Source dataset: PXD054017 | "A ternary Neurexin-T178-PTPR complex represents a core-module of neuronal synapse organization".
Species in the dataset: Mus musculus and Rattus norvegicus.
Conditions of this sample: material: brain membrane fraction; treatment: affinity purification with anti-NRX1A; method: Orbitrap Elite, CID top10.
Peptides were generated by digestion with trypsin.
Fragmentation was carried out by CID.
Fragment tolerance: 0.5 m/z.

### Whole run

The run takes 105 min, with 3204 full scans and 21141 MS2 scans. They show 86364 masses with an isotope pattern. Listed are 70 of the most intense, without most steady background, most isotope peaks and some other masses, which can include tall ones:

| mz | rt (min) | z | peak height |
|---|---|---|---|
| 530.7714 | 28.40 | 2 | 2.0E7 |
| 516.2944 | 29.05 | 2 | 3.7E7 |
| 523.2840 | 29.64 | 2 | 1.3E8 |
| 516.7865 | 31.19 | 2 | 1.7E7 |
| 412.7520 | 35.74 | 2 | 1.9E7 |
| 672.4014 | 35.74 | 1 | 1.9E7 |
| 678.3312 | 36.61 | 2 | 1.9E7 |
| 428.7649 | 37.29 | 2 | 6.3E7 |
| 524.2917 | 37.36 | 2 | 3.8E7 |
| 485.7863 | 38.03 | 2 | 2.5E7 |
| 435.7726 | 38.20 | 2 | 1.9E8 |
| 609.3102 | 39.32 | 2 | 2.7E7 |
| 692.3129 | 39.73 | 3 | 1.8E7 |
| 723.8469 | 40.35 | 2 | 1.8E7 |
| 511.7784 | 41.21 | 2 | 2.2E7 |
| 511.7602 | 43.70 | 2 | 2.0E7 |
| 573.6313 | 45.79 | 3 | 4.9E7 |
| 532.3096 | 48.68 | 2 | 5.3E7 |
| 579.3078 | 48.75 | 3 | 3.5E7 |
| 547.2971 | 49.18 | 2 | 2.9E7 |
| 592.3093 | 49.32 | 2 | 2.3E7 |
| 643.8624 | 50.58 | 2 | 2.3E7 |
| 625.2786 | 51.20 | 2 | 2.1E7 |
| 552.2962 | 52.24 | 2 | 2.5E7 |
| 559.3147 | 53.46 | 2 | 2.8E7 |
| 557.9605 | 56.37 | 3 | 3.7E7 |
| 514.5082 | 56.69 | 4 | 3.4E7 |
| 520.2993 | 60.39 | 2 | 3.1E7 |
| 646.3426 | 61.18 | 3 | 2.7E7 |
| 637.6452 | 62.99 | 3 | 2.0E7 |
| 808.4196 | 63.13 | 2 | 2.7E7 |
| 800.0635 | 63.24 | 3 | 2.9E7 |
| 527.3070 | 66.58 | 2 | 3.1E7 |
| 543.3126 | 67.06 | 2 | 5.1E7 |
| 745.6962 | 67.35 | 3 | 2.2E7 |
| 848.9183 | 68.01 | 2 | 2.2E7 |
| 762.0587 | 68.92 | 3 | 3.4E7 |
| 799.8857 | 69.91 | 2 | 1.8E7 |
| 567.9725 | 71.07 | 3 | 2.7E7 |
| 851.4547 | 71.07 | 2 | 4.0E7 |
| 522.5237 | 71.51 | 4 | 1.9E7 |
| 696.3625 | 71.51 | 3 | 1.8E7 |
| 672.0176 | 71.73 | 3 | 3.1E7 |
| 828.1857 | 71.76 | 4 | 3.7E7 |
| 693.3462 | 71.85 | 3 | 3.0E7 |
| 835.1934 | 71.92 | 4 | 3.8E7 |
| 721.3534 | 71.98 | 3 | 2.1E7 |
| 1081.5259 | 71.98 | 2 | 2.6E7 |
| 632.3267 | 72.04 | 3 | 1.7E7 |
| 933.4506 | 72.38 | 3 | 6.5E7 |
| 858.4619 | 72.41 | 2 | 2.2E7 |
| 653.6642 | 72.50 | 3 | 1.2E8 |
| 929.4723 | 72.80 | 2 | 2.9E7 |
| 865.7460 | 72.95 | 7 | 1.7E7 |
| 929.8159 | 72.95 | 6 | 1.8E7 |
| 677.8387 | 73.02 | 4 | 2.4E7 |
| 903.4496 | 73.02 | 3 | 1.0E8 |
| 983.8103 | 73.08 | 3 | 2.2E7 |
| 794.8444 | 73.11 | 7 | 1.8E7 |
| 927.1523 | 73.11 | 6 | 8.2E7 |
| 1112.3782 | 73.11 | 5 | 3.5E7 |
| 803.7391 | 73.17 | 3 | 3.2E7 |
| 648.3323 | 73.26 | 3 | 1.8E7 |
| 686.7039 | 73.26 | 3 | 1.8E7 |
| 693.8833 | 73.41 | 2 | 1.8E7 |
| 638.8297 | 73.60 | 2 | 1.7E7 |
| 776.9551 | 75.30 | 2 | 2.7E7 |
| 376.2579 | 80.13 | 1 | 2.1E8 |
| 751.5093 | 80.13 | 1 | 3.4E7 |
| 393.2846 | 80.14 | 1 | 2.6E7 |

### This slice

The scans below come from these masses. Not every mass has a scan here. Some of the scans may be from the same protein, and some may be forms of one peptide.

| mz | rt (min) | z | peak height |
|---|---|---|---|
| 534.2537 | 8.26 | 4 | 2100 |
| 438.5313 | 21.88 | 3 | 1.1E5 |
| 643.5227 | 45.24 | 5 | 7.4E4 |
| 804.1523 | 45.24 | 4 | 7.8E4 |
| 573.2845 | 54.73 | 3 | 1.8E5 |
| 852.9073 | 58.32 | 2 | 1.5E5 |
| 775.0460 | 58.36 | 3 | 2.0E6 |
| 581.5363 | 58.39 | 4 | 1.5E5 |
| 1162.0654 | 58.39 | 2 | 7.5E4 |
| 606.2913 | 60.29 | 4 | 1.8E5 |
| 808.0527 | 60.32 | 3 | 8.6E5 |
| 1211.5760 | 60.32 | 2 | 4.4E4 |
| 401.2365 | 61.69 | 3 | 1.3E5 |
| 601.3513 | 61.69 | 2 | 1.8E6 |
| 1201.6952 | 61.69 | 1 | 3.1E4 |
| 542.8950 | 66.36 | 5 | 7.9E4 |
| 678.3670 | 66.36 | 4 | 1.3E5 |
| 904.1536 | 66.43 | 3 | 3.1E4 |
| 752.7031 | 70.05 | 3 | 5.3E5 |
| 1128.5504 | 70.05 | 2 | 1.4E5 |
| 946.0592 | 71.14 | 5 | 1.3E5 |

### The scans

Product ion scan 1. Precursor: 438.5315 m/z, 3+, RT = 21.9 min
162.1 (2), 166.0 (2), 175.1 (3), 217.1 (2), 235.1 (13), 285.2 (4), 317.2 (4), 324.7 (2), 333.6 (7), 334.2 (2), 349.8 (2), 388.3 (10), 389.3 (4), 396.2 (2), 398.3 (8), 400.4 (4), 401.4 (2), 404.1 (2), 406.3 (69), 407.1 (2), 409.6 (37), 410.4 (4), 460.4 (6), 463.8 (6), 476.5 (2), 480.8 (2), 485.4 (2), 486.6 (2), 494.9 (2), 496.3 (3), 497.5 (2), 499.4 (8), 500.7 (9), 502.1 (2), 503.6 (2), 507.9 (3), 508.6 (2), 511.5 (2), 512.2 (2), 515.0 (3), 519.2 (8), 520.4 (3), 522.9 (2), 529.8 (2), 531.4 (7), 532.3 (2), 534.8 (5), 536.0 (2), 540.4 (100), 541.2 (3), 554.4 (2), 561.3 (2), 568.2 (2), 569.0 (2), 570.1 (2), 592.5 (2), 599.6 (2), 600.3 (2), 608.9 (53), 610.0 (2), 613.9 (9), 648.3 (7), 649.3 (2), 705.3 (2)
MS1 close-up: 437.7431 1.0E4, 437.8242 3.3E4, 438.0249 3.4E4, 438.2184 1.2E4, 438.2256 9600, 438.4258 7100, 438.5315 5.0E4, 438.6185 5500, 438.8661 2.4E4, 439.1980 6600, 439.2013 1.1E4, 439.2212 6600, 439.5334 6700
Peak assignments: y1+ at 175.1; y3+ at 317.2; y4+ at 388.3; y5+ at 519.2; y6+ at 648.3; y8++ at 460.4; y9++ at 540.4; y10++ at 608.9; y10+++ at 406.3; b2+ at 235.1; b5++ at 333.6; b6++ at 398.3; b7++ at 463.8; b8++ at 499.4; b9++ at 534.8; y4+ 13C at 389.3; y5+ 13C at 520.4
Leading candidate: PHC[Carbamidomethyl]RDEMAAAR [99%]
From: Catenin alpha-2 (Ctnna2, Q61301)

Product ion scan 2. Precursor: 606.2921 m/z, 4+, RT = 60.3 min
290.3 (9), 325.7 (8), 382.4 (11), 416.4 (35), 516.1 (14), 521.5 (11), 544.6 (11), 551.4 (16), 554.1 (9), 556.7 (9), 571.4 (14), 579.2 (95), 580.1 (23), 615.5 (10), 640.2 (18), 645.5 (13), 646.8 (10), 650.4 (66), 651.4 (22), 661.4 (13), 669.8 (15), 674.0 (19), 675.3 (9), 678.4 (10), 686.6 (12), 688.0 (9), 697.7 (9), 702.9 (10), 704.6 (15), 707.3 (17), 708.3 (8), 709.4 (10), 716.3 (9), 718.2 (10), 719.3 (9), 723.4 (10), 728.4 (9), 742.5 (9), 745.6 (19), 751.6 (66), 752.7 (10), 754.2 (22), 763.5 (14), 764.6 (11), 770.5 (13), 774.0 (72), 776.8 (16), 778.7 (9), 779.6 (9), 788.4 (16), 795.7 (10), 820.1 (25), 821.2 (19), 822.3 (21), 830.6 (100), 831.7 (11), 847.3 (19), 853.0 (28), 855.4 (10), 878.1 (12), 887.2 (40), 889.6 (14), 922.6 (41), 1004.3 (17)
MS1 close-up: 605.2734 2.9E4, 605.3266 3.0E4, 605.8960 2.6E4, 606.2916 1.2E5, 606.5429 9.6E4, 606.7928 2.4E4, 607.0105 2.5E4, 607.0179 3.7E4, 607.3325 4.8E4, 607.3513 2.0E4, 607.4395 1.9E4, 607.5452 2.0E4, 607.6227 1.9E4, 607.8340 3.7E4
Peak assignments: y3+ at 416.4; y4+ at 579.2; y5+ at 650.4; y6+ at 763.5; y11++ at 704.6; y15++ at 889.6; y19+++ at 751.6; b13++ at 716.3; b14++ at 774.0; b15++ at 830.6; b16++ at 887.2; b17++ at 922.6; b18++ at 1004.3; y4+ 13C at 580.1; y5+ 13C at 651.4
Leading candidate: AVADQC[Carbamidomethyl]PDSAC[Carbamidomethyl]KQDLLAYLQR [99%]
From: Catenin alpha-2 (Ctnna2, Q61301)

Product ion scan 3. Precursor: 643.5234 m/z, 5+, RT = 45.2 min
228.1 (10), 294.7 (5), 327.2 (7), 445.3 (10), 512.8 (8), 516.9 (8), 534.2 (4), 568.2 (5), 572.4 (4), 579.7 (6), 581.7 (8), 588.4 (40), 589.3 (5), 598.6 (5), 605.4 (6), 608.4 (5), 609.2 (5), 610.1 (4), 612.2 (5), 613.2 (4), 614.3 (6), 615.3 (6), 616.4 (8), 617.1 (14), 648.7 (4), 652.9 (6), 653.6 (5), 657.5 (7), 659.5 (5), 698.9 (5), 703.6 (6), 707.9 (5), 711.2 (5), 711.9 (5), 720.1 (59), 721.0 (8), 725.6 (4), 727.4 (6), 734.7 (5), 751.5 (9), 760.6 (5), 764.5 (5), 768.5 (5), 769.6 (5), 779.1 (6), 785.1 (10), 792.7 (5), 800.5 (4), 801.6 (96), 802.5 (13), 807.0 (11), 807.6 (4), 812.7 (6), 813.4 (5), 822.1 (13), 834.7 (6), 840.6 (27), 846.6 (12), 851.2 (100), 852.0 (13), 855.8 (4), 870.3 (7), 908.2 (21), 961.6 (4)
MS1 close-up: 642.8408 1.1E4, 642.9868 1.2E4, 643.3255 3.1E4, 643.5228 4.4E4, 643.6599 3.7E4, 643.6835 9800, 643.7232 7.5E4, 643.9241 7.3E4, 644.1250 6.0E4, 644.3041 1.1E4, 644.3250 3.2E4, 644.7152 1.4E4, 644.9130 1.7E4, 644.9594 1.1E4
Peak assignments: y6+ at 588.4; y8+ at 760.6; b8+ at 908.2; b14++ at 822.1; b21+++ at 751.5; b22+++ at 785.1
Leading candidate: KAAVSHWQQQSYLDSGIHSGATTTAPSLSGK [90%]
From: Catenin beta-1 (Ctnnb1, Q02248)

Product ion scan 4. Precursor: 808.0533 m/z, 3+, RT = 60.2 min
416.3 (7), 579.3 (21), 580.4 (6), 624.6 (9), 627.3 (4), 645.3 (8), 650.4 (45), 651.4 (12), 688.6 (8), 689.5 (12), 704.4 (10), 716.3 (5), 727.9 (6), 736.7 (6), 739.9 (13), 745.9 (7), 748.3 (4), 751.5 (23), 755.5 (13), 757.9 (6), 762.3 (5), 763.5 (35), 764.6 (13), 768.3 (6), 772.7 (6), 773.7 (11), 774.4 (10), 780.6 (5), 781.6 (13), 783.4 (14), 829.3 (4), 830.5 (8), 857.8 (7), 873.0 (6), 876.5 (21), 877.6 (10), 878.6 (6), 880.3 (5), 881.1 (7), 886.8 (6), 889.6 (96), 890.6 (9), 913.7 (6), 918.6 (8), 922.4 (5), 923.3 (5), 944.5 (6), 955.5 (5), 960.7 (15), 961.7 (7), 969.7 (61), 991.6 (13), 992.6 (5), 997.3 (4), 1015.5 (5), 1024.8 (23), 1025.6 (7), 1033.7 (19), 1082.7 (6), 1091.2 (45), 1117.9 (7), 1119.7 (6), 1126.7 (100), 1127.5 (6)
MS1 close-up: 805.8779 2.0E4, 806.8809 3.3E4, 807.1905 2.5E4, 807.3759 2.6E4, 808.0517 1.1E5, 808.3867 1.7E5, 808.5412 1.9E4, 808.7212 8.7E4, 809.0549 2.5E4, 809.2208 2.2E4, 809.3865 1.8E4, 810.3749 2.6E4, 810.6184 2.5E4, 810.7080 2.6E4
The same neutral mass as scan 2, at another charge and at about the same time. Recurring here: scan 2's b17++, y3+, y4+, y5+, y6+, y11++, y15++ and y19+++.
Peak assignments: y3+ at 416.3; y4+ at 579.3; y5+ at 650.4; y6+ at 763.5; y7+ at 876.5; y8+ at 991.6; y9+ at 1119.7; y10++ at 624.6; y11++ at 704.4; y12++ at 739.9; y13++ at 783.4; y15++ at 889.6; y16++ at 969.7; y17++ at 1033.7; y17+++ at 689.5; y18++ at 1091.2; y19++ at 1126.7; y19+++ at 751.5; b6+ at 645.3; b9+ at 944.5; b10+ at 1015.5; b13++ at 716.3; b14++ at 773.7; b15++ at 830.5; b17++ at 922.4; b6-H2O+ at 627.3; y4+ 13C at 580.4; y5+ 13C at 651.4; y6+ 13C at 764.6; y7+ 13C at 877.6; y8+ 13C at 992.6
Leading candidate: AVADQC[Carbamidomethyl]PDSAC[Carbamidomethyl]KQDLLAYLQR [99%]
From: Catenin alpha-2 (Ctnna2, Q61301)

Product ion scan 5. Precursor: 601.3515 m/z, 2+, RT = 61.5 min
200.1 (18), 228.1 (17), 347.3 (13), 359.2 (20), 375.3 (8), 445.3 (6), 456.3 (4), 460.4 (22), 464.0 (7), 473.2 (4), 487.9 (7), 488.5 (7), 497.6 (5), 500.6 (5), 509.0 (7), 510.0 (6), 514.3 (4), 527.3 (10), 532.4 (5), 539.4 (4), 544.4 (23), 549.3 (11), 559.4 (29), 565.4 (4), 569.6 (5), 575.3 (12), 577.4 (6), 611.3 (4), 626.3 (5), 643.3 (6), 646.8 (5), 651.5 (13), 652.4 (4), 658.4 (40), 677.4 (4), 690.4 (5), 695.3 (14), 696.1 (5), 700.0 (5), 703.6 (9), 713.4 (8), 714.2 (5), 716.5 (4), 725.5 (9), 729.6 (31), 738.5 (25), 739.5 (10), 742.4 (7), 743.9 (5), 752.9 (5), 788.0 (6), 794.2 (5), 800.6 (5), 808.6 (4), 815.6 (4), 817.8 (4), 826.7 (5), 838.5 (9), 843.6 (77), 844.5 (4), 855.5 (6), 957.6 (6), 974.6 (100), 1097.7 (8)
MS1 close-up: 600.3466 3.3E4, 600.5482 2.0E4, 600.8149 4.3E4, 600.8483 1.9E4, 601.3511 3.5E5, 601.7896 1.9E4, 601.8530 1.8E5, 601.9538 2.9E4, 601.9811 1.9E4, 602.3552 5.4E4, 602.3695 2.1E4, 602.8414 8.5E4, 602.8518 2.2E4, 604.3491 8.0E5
Peak assignments: y3+ at 347.3; y4+ at 460.4; y5+ at 559.4; y6+ at 658.4; y7+ at 729.6; y8+ at 843.6; y9+ at 974.6; y9++ at 487.9; b2+ at 228.1; b3+ at 359.2; b4+ at 473.2; b6+ at 643.3; b7+ at 742.4; b8+ at 855.5; y9-NH3+ at 957.6; b4-NH3+ at 456.3; b5-NH3+ at 527.3; b6-NH3+ at 626.3; b7-NH3+ at 725.5; b8-NH3+ at 838.5; a2+ at 200.1; a4+ at 445.3; y10++ or b5+ at 544.4; y8+ 13C at 844.5
Leading candidate: NLMNAVVLTVK [99%]
From: Catenin alpha-2 (Ctnna2, Q61301)

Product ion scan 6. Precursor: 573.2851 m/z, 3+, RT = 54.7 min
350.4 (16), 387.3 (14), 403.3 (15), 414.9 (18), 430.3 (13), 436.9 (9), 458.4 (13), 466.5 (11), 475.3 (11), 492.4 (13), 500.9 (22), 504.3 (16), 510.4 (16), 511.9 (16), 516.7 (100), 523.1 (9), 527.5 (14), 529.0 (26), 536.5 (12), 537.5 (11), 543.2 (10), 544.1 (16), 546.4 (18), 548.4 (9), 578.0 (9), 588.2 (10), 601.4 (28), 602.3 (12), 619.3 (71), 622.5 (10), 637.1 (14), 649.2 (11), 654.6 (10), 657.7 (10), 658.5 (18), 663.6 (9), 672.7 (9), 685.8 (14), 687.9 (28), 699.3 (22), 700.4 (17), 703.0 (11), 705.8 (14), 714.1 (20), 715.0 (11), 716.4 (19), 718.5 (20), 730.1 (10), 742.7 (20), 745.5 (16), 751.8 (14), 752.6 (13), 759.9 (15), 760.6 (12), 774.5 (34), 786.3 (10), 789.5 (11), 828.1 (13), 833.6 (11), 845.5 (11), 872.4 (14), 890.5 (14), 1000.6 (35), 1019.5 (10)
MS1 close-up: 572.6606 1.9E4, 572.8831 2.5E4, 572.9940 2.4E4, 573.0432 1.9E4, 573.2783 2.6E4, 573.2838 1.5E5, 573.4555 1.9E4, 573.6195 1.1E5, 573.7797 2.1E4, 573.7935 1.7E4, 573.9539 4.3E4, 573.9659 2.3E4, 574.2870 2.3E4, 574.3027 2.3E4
Peak assignments: y3+ at 403.3; y4+ at 504.3; y5+ at 619.3; y6+ at 718.5; y7+ at 833.6; y8+ at 890.5; y9+ at 1019.5; y9++ at 510.4; b3+ at 387.3; b4+ at 458.4; b6+ at 699.3; b7++ at 414.9; b9+ at 1000.6; b9++ at 500.9; b12++ at 658.5
Leading candidate: C[Propionamide]VIALQEGDVDTLDR [70%]
From: Catenin alpha-2 (Ctnna2, Q61301), if the peptide is right

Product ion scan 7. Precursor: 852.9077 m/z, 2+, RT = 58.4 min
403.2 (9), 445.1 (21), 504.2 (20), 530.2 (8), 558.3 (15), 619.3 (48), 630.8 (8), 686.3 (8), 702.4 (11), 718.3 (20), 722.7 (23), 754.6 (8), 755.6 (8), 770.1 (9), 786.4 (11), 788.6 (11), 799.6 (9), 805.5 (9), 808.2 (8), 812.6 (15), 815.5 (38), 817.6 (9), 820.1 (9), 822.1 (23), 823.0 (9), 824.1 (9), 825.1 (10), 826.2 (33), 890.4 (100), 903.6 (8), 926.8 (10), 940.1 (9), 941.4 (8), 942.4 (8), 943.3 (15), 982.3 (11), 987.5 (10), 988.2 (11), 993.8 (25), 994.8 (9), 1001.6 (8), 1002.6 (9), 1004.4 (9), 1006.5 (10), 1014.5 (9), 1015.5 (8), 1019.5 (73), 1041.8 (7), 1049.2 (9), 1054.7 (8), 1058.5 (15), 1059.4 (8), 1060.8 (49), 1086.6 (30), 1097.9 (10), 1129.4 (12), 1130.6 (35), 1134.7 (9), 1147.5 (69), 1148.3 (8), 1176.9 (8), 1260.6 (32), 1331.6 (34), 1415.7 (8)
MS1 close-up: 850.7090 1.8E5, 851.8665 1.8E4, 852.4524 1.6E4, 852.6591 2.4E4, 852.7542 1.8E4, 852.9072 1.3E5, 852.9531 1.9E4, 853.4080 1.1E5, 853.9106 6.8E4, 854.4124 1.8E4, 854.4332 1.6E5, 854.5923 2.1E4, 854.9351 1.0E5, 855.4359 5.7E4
Peak assignments: nothing assigned
Leading candidate: not identified

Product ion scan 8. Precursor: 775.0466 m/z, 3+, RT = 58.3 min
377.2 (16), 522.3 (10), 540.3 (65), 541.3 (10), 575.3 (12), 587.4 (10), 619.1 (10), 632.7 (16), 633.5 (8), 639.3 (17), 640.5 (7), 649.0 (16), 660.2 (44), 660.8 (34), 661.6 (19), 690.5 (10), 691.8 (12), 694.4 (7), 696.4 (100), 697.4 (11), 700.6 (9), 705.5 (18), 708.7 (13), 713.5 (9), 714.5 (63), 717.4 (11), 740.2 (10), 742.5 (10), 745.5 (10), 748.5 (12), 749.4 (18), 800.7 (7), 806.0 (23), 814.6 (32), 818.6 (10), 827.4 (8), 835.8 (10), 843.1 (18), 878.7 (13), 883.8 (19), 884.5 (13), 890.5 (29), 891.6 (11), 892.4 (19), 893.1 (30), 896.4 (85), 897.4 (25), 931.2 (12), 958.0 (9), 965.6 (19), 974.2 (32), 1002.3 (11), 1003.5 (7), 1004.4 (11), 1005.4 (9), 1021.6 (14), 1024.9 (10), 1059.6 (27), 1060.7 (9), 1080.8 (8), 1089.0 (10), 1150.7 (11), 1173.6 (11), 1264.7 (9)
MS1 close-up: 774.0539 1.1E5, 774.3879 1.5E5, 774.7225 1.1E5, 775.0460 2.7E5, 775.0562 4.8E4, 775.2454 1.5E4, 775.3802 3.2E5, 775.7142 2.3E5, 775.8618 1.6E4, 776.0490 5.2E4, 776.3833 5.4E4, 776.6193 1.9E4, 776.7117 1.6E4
Peak assignments: y3+ at 377.2; y4+ at 540.3; y5+ at 639.3; y6+ at 696.4; y8+ at 896.4; y9+ at 1059.6; y10+ at 1173.6; y10++ at 587.4; y12++ at 717.4; y16++ at 931.2; b6+ at 690.5; b8+ at 890.5; b9+ at 1021.6; b10+ at 1150.7; b11+ at 1264.7; b12++ at 714.5; b14++ at 814.6; b15++ at 843.1; b16++ at 892.4; b17++ at 974.2; b19++ at 1089.0; y4-H2O+ at 522.3; y7-H2O+ at 749.4; b12-H2O++ at 705.5; y4+ 13C at 541.3; y5+ 13C at 640.5; y6+ 13C at 697.4; b8+ 13C at 891.6; y8+ 13C at 897.4; y9+ 13C at 1060.7
Leading candidate: VIHIINAEMENYEAGVYTEK [99%]
From: Catenin alpha-2 (Ctnna2, Q61301)

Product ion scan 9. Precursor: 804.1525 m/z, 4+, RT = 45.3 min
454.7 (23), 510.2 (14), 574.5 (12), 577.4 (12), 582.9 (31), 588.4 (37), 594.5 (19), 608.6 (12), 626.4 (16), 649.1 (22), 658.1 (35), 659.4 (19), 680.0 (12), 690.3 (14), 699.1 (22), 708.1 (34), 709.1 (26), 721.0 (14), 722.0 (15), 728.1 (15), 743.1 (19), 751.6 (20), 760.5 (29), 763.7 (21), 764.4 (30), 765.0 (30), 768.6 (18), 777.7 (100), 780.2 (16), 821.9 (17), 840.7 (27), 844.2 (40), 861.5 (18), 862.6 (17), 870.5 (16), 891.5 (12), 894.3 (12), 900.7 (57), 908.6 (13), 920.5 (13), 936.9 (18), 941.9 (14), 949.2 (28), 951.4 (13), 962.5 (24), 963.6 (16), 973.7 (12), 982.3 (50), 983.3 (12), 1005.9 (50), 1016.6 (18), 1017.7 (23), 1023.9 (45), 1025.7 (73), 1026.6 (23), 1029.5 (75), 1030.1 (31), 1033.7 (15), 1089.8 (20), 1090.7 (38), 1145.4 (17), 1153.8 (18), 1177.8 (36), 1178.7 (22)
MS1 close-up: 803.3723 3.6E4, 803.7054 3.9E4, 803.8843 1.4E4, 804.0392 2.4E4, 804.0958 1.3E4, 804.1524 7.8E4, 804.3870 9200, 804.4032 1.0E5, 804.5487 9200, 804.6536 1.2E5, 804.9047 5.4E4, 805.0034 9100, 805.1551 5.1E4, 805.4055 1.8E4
Same neutral mass as scan 3, at another charge and at about the same time. Shared peaks include that scan's b8+, y6+ and y8+.
Peak assignments: y6+ at 588.4; y8+ at 760.5; y9+ at 861.5; y10+ at 962.5; y11+ at 1033.7; y12+ at 1090.7; y13+ at 1177.8; y14++ at 658.1; y16++ at 743.1; y18++ at 844.2; y19++ at 900.7; y20++ at 982.3; y21++ at 1025.7; y22++ at 1089.8; y23++ at 1153.8; y29+++ at 1005.9; y30+++ at 1029.5; b6+ at 594.5; b8+ at 908.6; b10++ at 582.9; b11++ at 626.4; b12++ at 708.1; b13++ at 764.4; b16++ at 894.3; b6-NH3+ or b15+++ at 577.4; b8-NH3+ or y19-H2O++ at 891.5; y11-NH3+ or y21-H2O++ at 1016.6; y10+ 13C at 963.6; y13+ 13C at 1178.7
Leading candidate: KAAVSHWQQQSYLDSGIHSGATTTAPSLSGK [99%]
From: Catenin beta-1 (Ctnnb1, Q02248)

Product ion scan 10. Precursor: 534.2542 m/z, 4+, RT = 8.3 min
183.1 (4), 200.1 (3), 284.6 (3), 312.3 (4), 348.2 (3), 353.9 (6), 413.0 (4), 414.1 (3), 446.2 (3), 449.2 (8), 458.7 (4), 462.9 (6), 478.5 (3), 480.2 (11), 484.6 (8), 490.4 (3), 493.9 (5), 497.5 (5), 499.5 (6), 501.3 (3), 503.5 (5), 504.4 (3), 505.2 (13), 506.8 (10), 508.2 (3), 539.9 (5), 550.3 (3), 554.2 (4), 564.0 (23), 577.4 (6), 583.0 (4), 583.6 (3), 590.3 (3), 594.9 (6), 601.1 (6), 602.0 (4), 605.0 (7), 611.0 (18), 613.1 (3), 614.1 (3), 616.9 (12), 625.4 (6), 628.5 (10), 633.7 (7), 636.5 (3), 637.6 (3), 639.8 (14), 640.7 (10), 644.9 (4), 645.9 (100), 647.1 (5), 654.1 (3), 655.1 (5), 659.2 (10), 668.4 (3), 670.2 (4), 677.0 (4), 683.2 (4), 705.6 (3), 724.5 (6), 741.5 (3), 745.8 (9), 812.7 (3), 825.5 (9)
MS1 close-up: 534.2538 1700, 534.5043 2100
Peak assignments: y2+ at 312.3; y4+ at 550.3; y6+ at 724.5; y7+ at 825.5; y9++ at 484.6; y13++ at 745.8; y16+++ at 616.9; y17+++ at 645.9; b2+ at 200.1; b6-NH3+ at 628.5; b11-H2O++ or y16-H2O+++ at 611.0
Leading candidate: AQSTEKHQEQAATSSTHHR [99%]
From: Centrosomal protein of 170 kDa (Cep170, Q6A065)

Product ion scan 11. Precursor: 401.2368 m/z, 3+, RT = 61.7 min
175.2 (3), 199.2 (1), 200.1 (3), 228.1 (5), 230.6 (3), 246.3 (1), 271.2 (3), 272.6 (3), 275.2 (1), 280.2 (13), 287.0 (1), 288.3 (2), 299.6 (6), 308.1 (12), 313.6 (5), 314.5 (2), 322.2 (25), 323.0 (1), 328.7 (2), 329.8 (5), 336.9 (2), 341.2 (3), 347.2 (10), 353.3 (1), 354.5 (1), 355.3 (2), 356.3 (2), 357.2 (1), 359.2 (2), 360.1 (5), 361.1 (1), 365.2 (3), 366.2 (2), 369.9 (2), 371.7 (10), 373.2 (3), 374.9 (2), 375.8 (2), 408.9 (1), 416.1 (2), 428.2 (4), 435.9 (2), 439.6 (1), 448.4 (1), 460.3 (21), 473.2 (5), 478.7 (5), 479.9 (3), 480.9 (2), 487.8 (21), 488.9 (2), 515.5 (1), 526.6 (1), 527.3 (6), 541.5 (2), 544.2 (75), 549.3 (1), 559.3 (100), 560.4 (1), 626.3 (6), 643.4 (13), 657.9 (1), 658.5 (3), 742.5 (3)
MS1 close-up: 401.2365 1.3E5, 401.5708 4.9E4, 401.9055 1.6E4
The same neutral mass as scan 5, in a different charge state and at about the same time. Shared peaks include that scan's b4+, b6+, b7+, y3+, y4+, y5+, y6+ and y9++.
Peak assignments: y3+ at 347.2; y4+ at 460.3; y5+ at 559.3; y5++ at 280.2; y6+ at 658.5; y6++ at 329.8; y7++ at 365.2; y9++ at 487.8; b4+ at 473.2; b5++ at 272.6; b6+ at 643.4; b6++ at 322.2; b7+ at 742.5; b7++ at 371.7; b8++ at 428.2; b3-H2O+ at 341.2; a2+ at 200.1; b5+ or y10++ at 544.2; y5+ 13C at 560.4
Leading candidate: NLMNAVVLTVK [99%]
From: Catenin alpha-2 (Ctnna2, Q61301)

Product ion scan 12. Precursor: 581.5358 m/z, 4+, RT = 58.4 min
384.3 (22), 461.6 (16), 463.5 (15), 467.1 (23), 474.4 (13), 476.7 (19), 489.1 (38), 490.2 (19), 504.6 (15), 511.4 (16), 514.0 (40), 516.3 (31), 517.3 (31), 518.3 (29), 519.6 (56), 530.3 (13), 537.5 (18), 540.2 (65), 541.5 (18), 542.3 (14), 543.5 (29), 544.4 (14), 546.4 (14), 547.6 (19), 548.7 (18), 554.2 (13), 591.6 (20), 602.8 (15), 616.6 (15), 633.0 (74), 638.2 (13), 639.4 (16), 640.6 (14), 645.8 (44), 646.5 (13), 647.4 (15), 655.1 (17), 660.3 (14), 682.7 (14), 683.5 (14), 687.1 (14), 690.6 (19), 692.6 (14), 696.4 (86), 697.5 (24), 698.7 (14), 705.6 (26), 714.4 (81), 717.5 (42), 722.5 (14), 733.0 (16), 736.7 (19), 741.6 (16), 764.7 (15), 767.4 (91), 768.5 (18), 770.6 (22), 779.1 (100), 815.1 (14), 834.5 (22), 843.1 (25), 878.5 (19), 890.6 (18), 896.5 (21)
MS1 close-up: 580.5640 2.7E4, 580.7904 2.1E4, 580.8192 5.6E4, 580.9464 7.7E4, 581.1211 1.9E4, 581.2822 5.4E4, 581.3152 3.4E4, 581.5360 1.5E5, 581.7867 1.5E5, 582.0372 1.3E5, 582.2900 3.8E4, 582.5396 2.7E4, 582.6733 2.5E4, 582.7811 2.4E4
The same neutral mass as scan 8, at another charge and at about the same time. Shared peaks include scan 8's b8+, b12++, b15++, y4+, y5+, y6+, y8+ and y12++.
Peak assignments: y4+ at 540.2; y5+ at 639.4; y6+ at 696.4; y7+ at 767.4; y8+ at 896.5; y12++ at 717.5; b6+ at 690.6; b8+ at 890.6; b9++ at 511.4; b11++ at 633.0; b12++ at 714.4; b13++ at 779.1; b15++ at 843.1; y6+ 13C at 697.5; y7+ 13C at 768.5
Leading candidate: VIHIINAEMENYEAGVYTEK [99%]
From: Catenin alpha-2 (Ctnna2, Q61301)

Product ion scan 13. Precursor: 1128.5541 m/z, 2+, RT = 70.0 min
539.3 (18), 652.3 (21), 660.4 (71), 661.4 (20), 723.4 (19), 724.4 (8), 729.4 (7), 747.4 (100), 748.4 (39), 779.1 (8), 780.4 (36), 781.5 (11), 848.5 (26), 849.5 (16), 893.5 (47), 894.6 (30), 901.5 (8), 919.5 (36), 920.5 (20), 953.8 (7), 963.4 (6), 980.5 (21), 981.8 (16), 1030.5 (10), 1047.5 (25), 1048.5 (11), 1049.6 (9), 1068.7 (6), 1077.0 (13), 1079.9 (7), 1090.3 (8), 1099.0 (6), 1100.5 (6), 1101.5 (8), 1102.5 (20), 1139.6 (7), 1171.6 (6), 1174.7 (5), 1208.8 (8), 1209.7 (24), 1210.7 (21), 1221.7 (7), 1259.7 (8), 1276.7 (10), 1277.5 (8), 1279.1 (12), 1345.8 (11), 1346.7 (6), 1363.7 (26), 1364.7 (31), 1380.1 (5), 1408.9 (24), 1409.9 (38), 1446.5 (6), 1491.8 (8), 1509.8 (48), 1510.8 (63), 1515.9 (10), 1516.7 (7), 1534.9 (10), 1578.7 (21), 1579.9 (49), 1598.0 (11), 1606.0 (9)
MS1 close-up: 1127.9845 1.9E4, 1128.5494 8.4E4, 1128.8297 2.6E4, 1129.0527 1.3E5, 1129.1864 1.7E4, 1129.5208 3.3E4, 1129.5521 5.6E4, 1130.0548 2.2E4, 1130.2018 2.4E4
Peak assignments: y6+ at 660.4; y7+ at 747.4; y8+ at 848.5; y9+ at 919.5; y10+ at 1047.5; y13+ at 1276.7; y14+ at 1363.7; b5+ at 539.3; b6+ at 652.3; b7+ at 723.4; b8+ at 780.4; b9+ at 893.5; b10+ at 980.5; b13+ at 1209.7; b15+ at 1408.9; b16+ at 1509.8; y7-H2O+ at 729.4; y9-H2O+ at 901.5; y10-NH3+ at 1030.5; y11-H2O+ at 1100.5; y12-H2O+ at 1171.6; b10-NH3+ at 963.4; b16-H2O+ at 1491.8; b17-H2O+ at 1578.7; y6+ 13C at 661.4; b7+ 13C at 724.4; y7+ 13C at 748.4; b8+ 13C at 781.5; y8+ 13C at 849.5; b9+ 13C at 894.6; y9+ 13C at 920.5; y10+ 13C at 1048.5; b13+ 13C at 1210.7
Leading candidate: [Gln->pyro-Glu]-QVQEAIAGISSAAQATSPTDEAK [99%]
From: Catenin alpha-2 (Ctnna2, Q61301)

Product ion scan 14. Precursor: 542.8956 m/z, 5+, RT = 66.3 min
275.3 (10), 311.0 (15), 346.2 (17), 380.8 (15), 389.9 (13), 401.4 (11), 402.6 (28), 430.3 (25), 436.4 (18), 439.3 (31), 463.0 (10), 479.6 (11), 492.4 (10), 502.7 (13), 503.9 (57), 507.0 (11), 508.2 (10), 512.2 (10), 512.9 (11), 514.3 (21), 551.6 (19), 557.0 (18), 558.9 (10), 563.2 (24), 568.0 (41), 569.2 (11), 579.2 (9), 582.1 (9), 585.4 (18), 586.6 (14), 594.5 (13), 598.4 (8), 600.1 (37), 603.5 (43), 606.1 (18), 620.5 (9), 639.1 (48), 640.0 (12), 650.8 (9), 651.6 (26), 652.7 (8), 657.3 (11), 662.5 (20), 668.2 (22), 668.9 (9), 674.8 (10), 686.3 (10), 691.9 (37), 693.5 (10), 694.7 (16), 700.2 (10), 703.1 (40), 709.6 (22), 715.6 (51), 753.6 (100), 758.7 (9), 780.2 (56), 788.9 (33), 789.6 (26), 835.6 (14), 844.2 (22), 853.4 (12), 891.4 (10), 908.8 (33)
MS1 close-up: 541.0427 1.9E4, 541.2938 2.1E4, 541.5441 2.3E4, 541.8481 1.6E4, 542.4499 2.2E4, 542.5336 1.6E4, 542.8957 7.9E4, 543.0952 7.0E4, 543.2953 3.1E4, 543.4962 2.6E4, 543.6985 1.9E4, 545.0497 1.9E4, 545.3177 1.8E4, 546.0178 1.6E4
Peak assignments: y12++ at 703.1; y13++ at 753.6; y14++ at 788.9; b5++ at 275.3; b6++ at 311.0; b7++ at 346.2; b8++ at 389.9; b9++ at 439.3; b10++ at 503.9; b11++ at 568.0; b12++ at 603.5; b4+ or b13+++ at 436.4
Leading candidate: KAHVLAASVEQATQNFLEKGEQIAK [99%]
From: Catenin alpha-2 (Ctnna2, Q61301)

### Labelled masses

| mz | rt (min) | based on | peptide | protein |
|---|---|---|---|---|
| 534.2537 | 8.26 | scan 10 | AQSTEKHQEQAATSSTHHR | Cep170 |
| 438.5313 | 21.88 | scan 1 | PHC[Carbamidomethyl]RDEMAAAR | Ctnna2 |
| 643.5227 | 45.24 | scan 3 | KAAVSHWQQQSYLDSGIHSGATTTAPSLSGK | Ctnnb1 |
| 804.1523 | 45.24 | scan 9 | KAAVSHWQQQSYLDSGIHSGATTTAPSLSGK | Ctnnb1 |
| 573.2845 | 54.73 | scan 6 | C[Propionamide]VIALQEGDVDTLDR (uncertain) | Ctnna2, if the peptide is right |
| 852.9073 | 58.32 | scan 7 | unknown | - |
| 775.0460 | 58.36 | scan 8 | VIHIINAEMENYEAGVYTEK | Ctnna2 |
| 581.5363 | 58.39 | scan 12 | VIHIINAEMENYEAGVYTEK | Ctnna2 |
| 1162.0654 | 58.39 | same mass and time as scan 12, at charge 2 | VIHIINAEMENYEAGVYTEK | Ctnna2 |
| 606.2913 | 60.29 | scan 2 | AVADQC[Carbamidomethyl]PDSAC[Carbamidomethyl]KQDLLAYLQR | Ctnna2 |
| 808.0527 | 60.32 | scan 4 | AVADQC[Carbamidomethyl]PDSAC[Carbamidomethyl]KQDLLAYLQR | Ctnna2 |
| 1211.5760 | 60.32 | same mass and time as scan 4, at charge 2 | AVADQC[Carbamidomethyl]PDSAC[Carbamidomethyl]KQDLLAYLQR | Ctnna2 |
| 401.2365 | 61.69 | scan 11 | NLMNAVVLTVK | Ctnna2 |
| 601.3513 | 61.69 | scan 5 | NLMNAVVLTVK | Ctnna2 |
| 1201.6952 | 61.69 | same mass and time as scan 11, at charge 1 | NLMNAVVLTVK | Ctnna2 |
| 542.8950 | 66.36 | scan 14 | KAHVLAASVEQATQNFLEKGEQIAK | Ctnna2 |
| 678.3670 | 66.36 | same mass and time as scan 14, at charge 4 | KAHVLAASVEQATQNFLEKGEQIAK | Ctnna2 |
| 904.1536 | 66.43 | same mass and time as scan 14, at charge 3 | KAHVLAASVEQATQNFLEKGEQIAK | Ctnna2 |
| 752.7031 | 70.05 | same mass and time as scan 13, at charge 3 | [Gln->pyro-Glu]-QVQEAIAGISSAAQATSPTDEAK | Ctnna2 |
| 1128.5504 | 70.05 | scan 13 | [Gln->pyro-Glu]-QVQEAIAGISSAAQATSPTDEAK | Ctnna2 |
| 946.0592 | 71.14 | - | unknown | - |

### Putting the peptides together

- Scans 1, 2, 4, 5, 8, 11, 12, 13 and 14: 6 peptides of Catenin alpha-2 (Ctnna2, Q61301). These scans cover residues 56-80, 200-210, 246-268, 550-569, 761-781 and 871-881 of its 953 residues. Scan 6 may belong here too.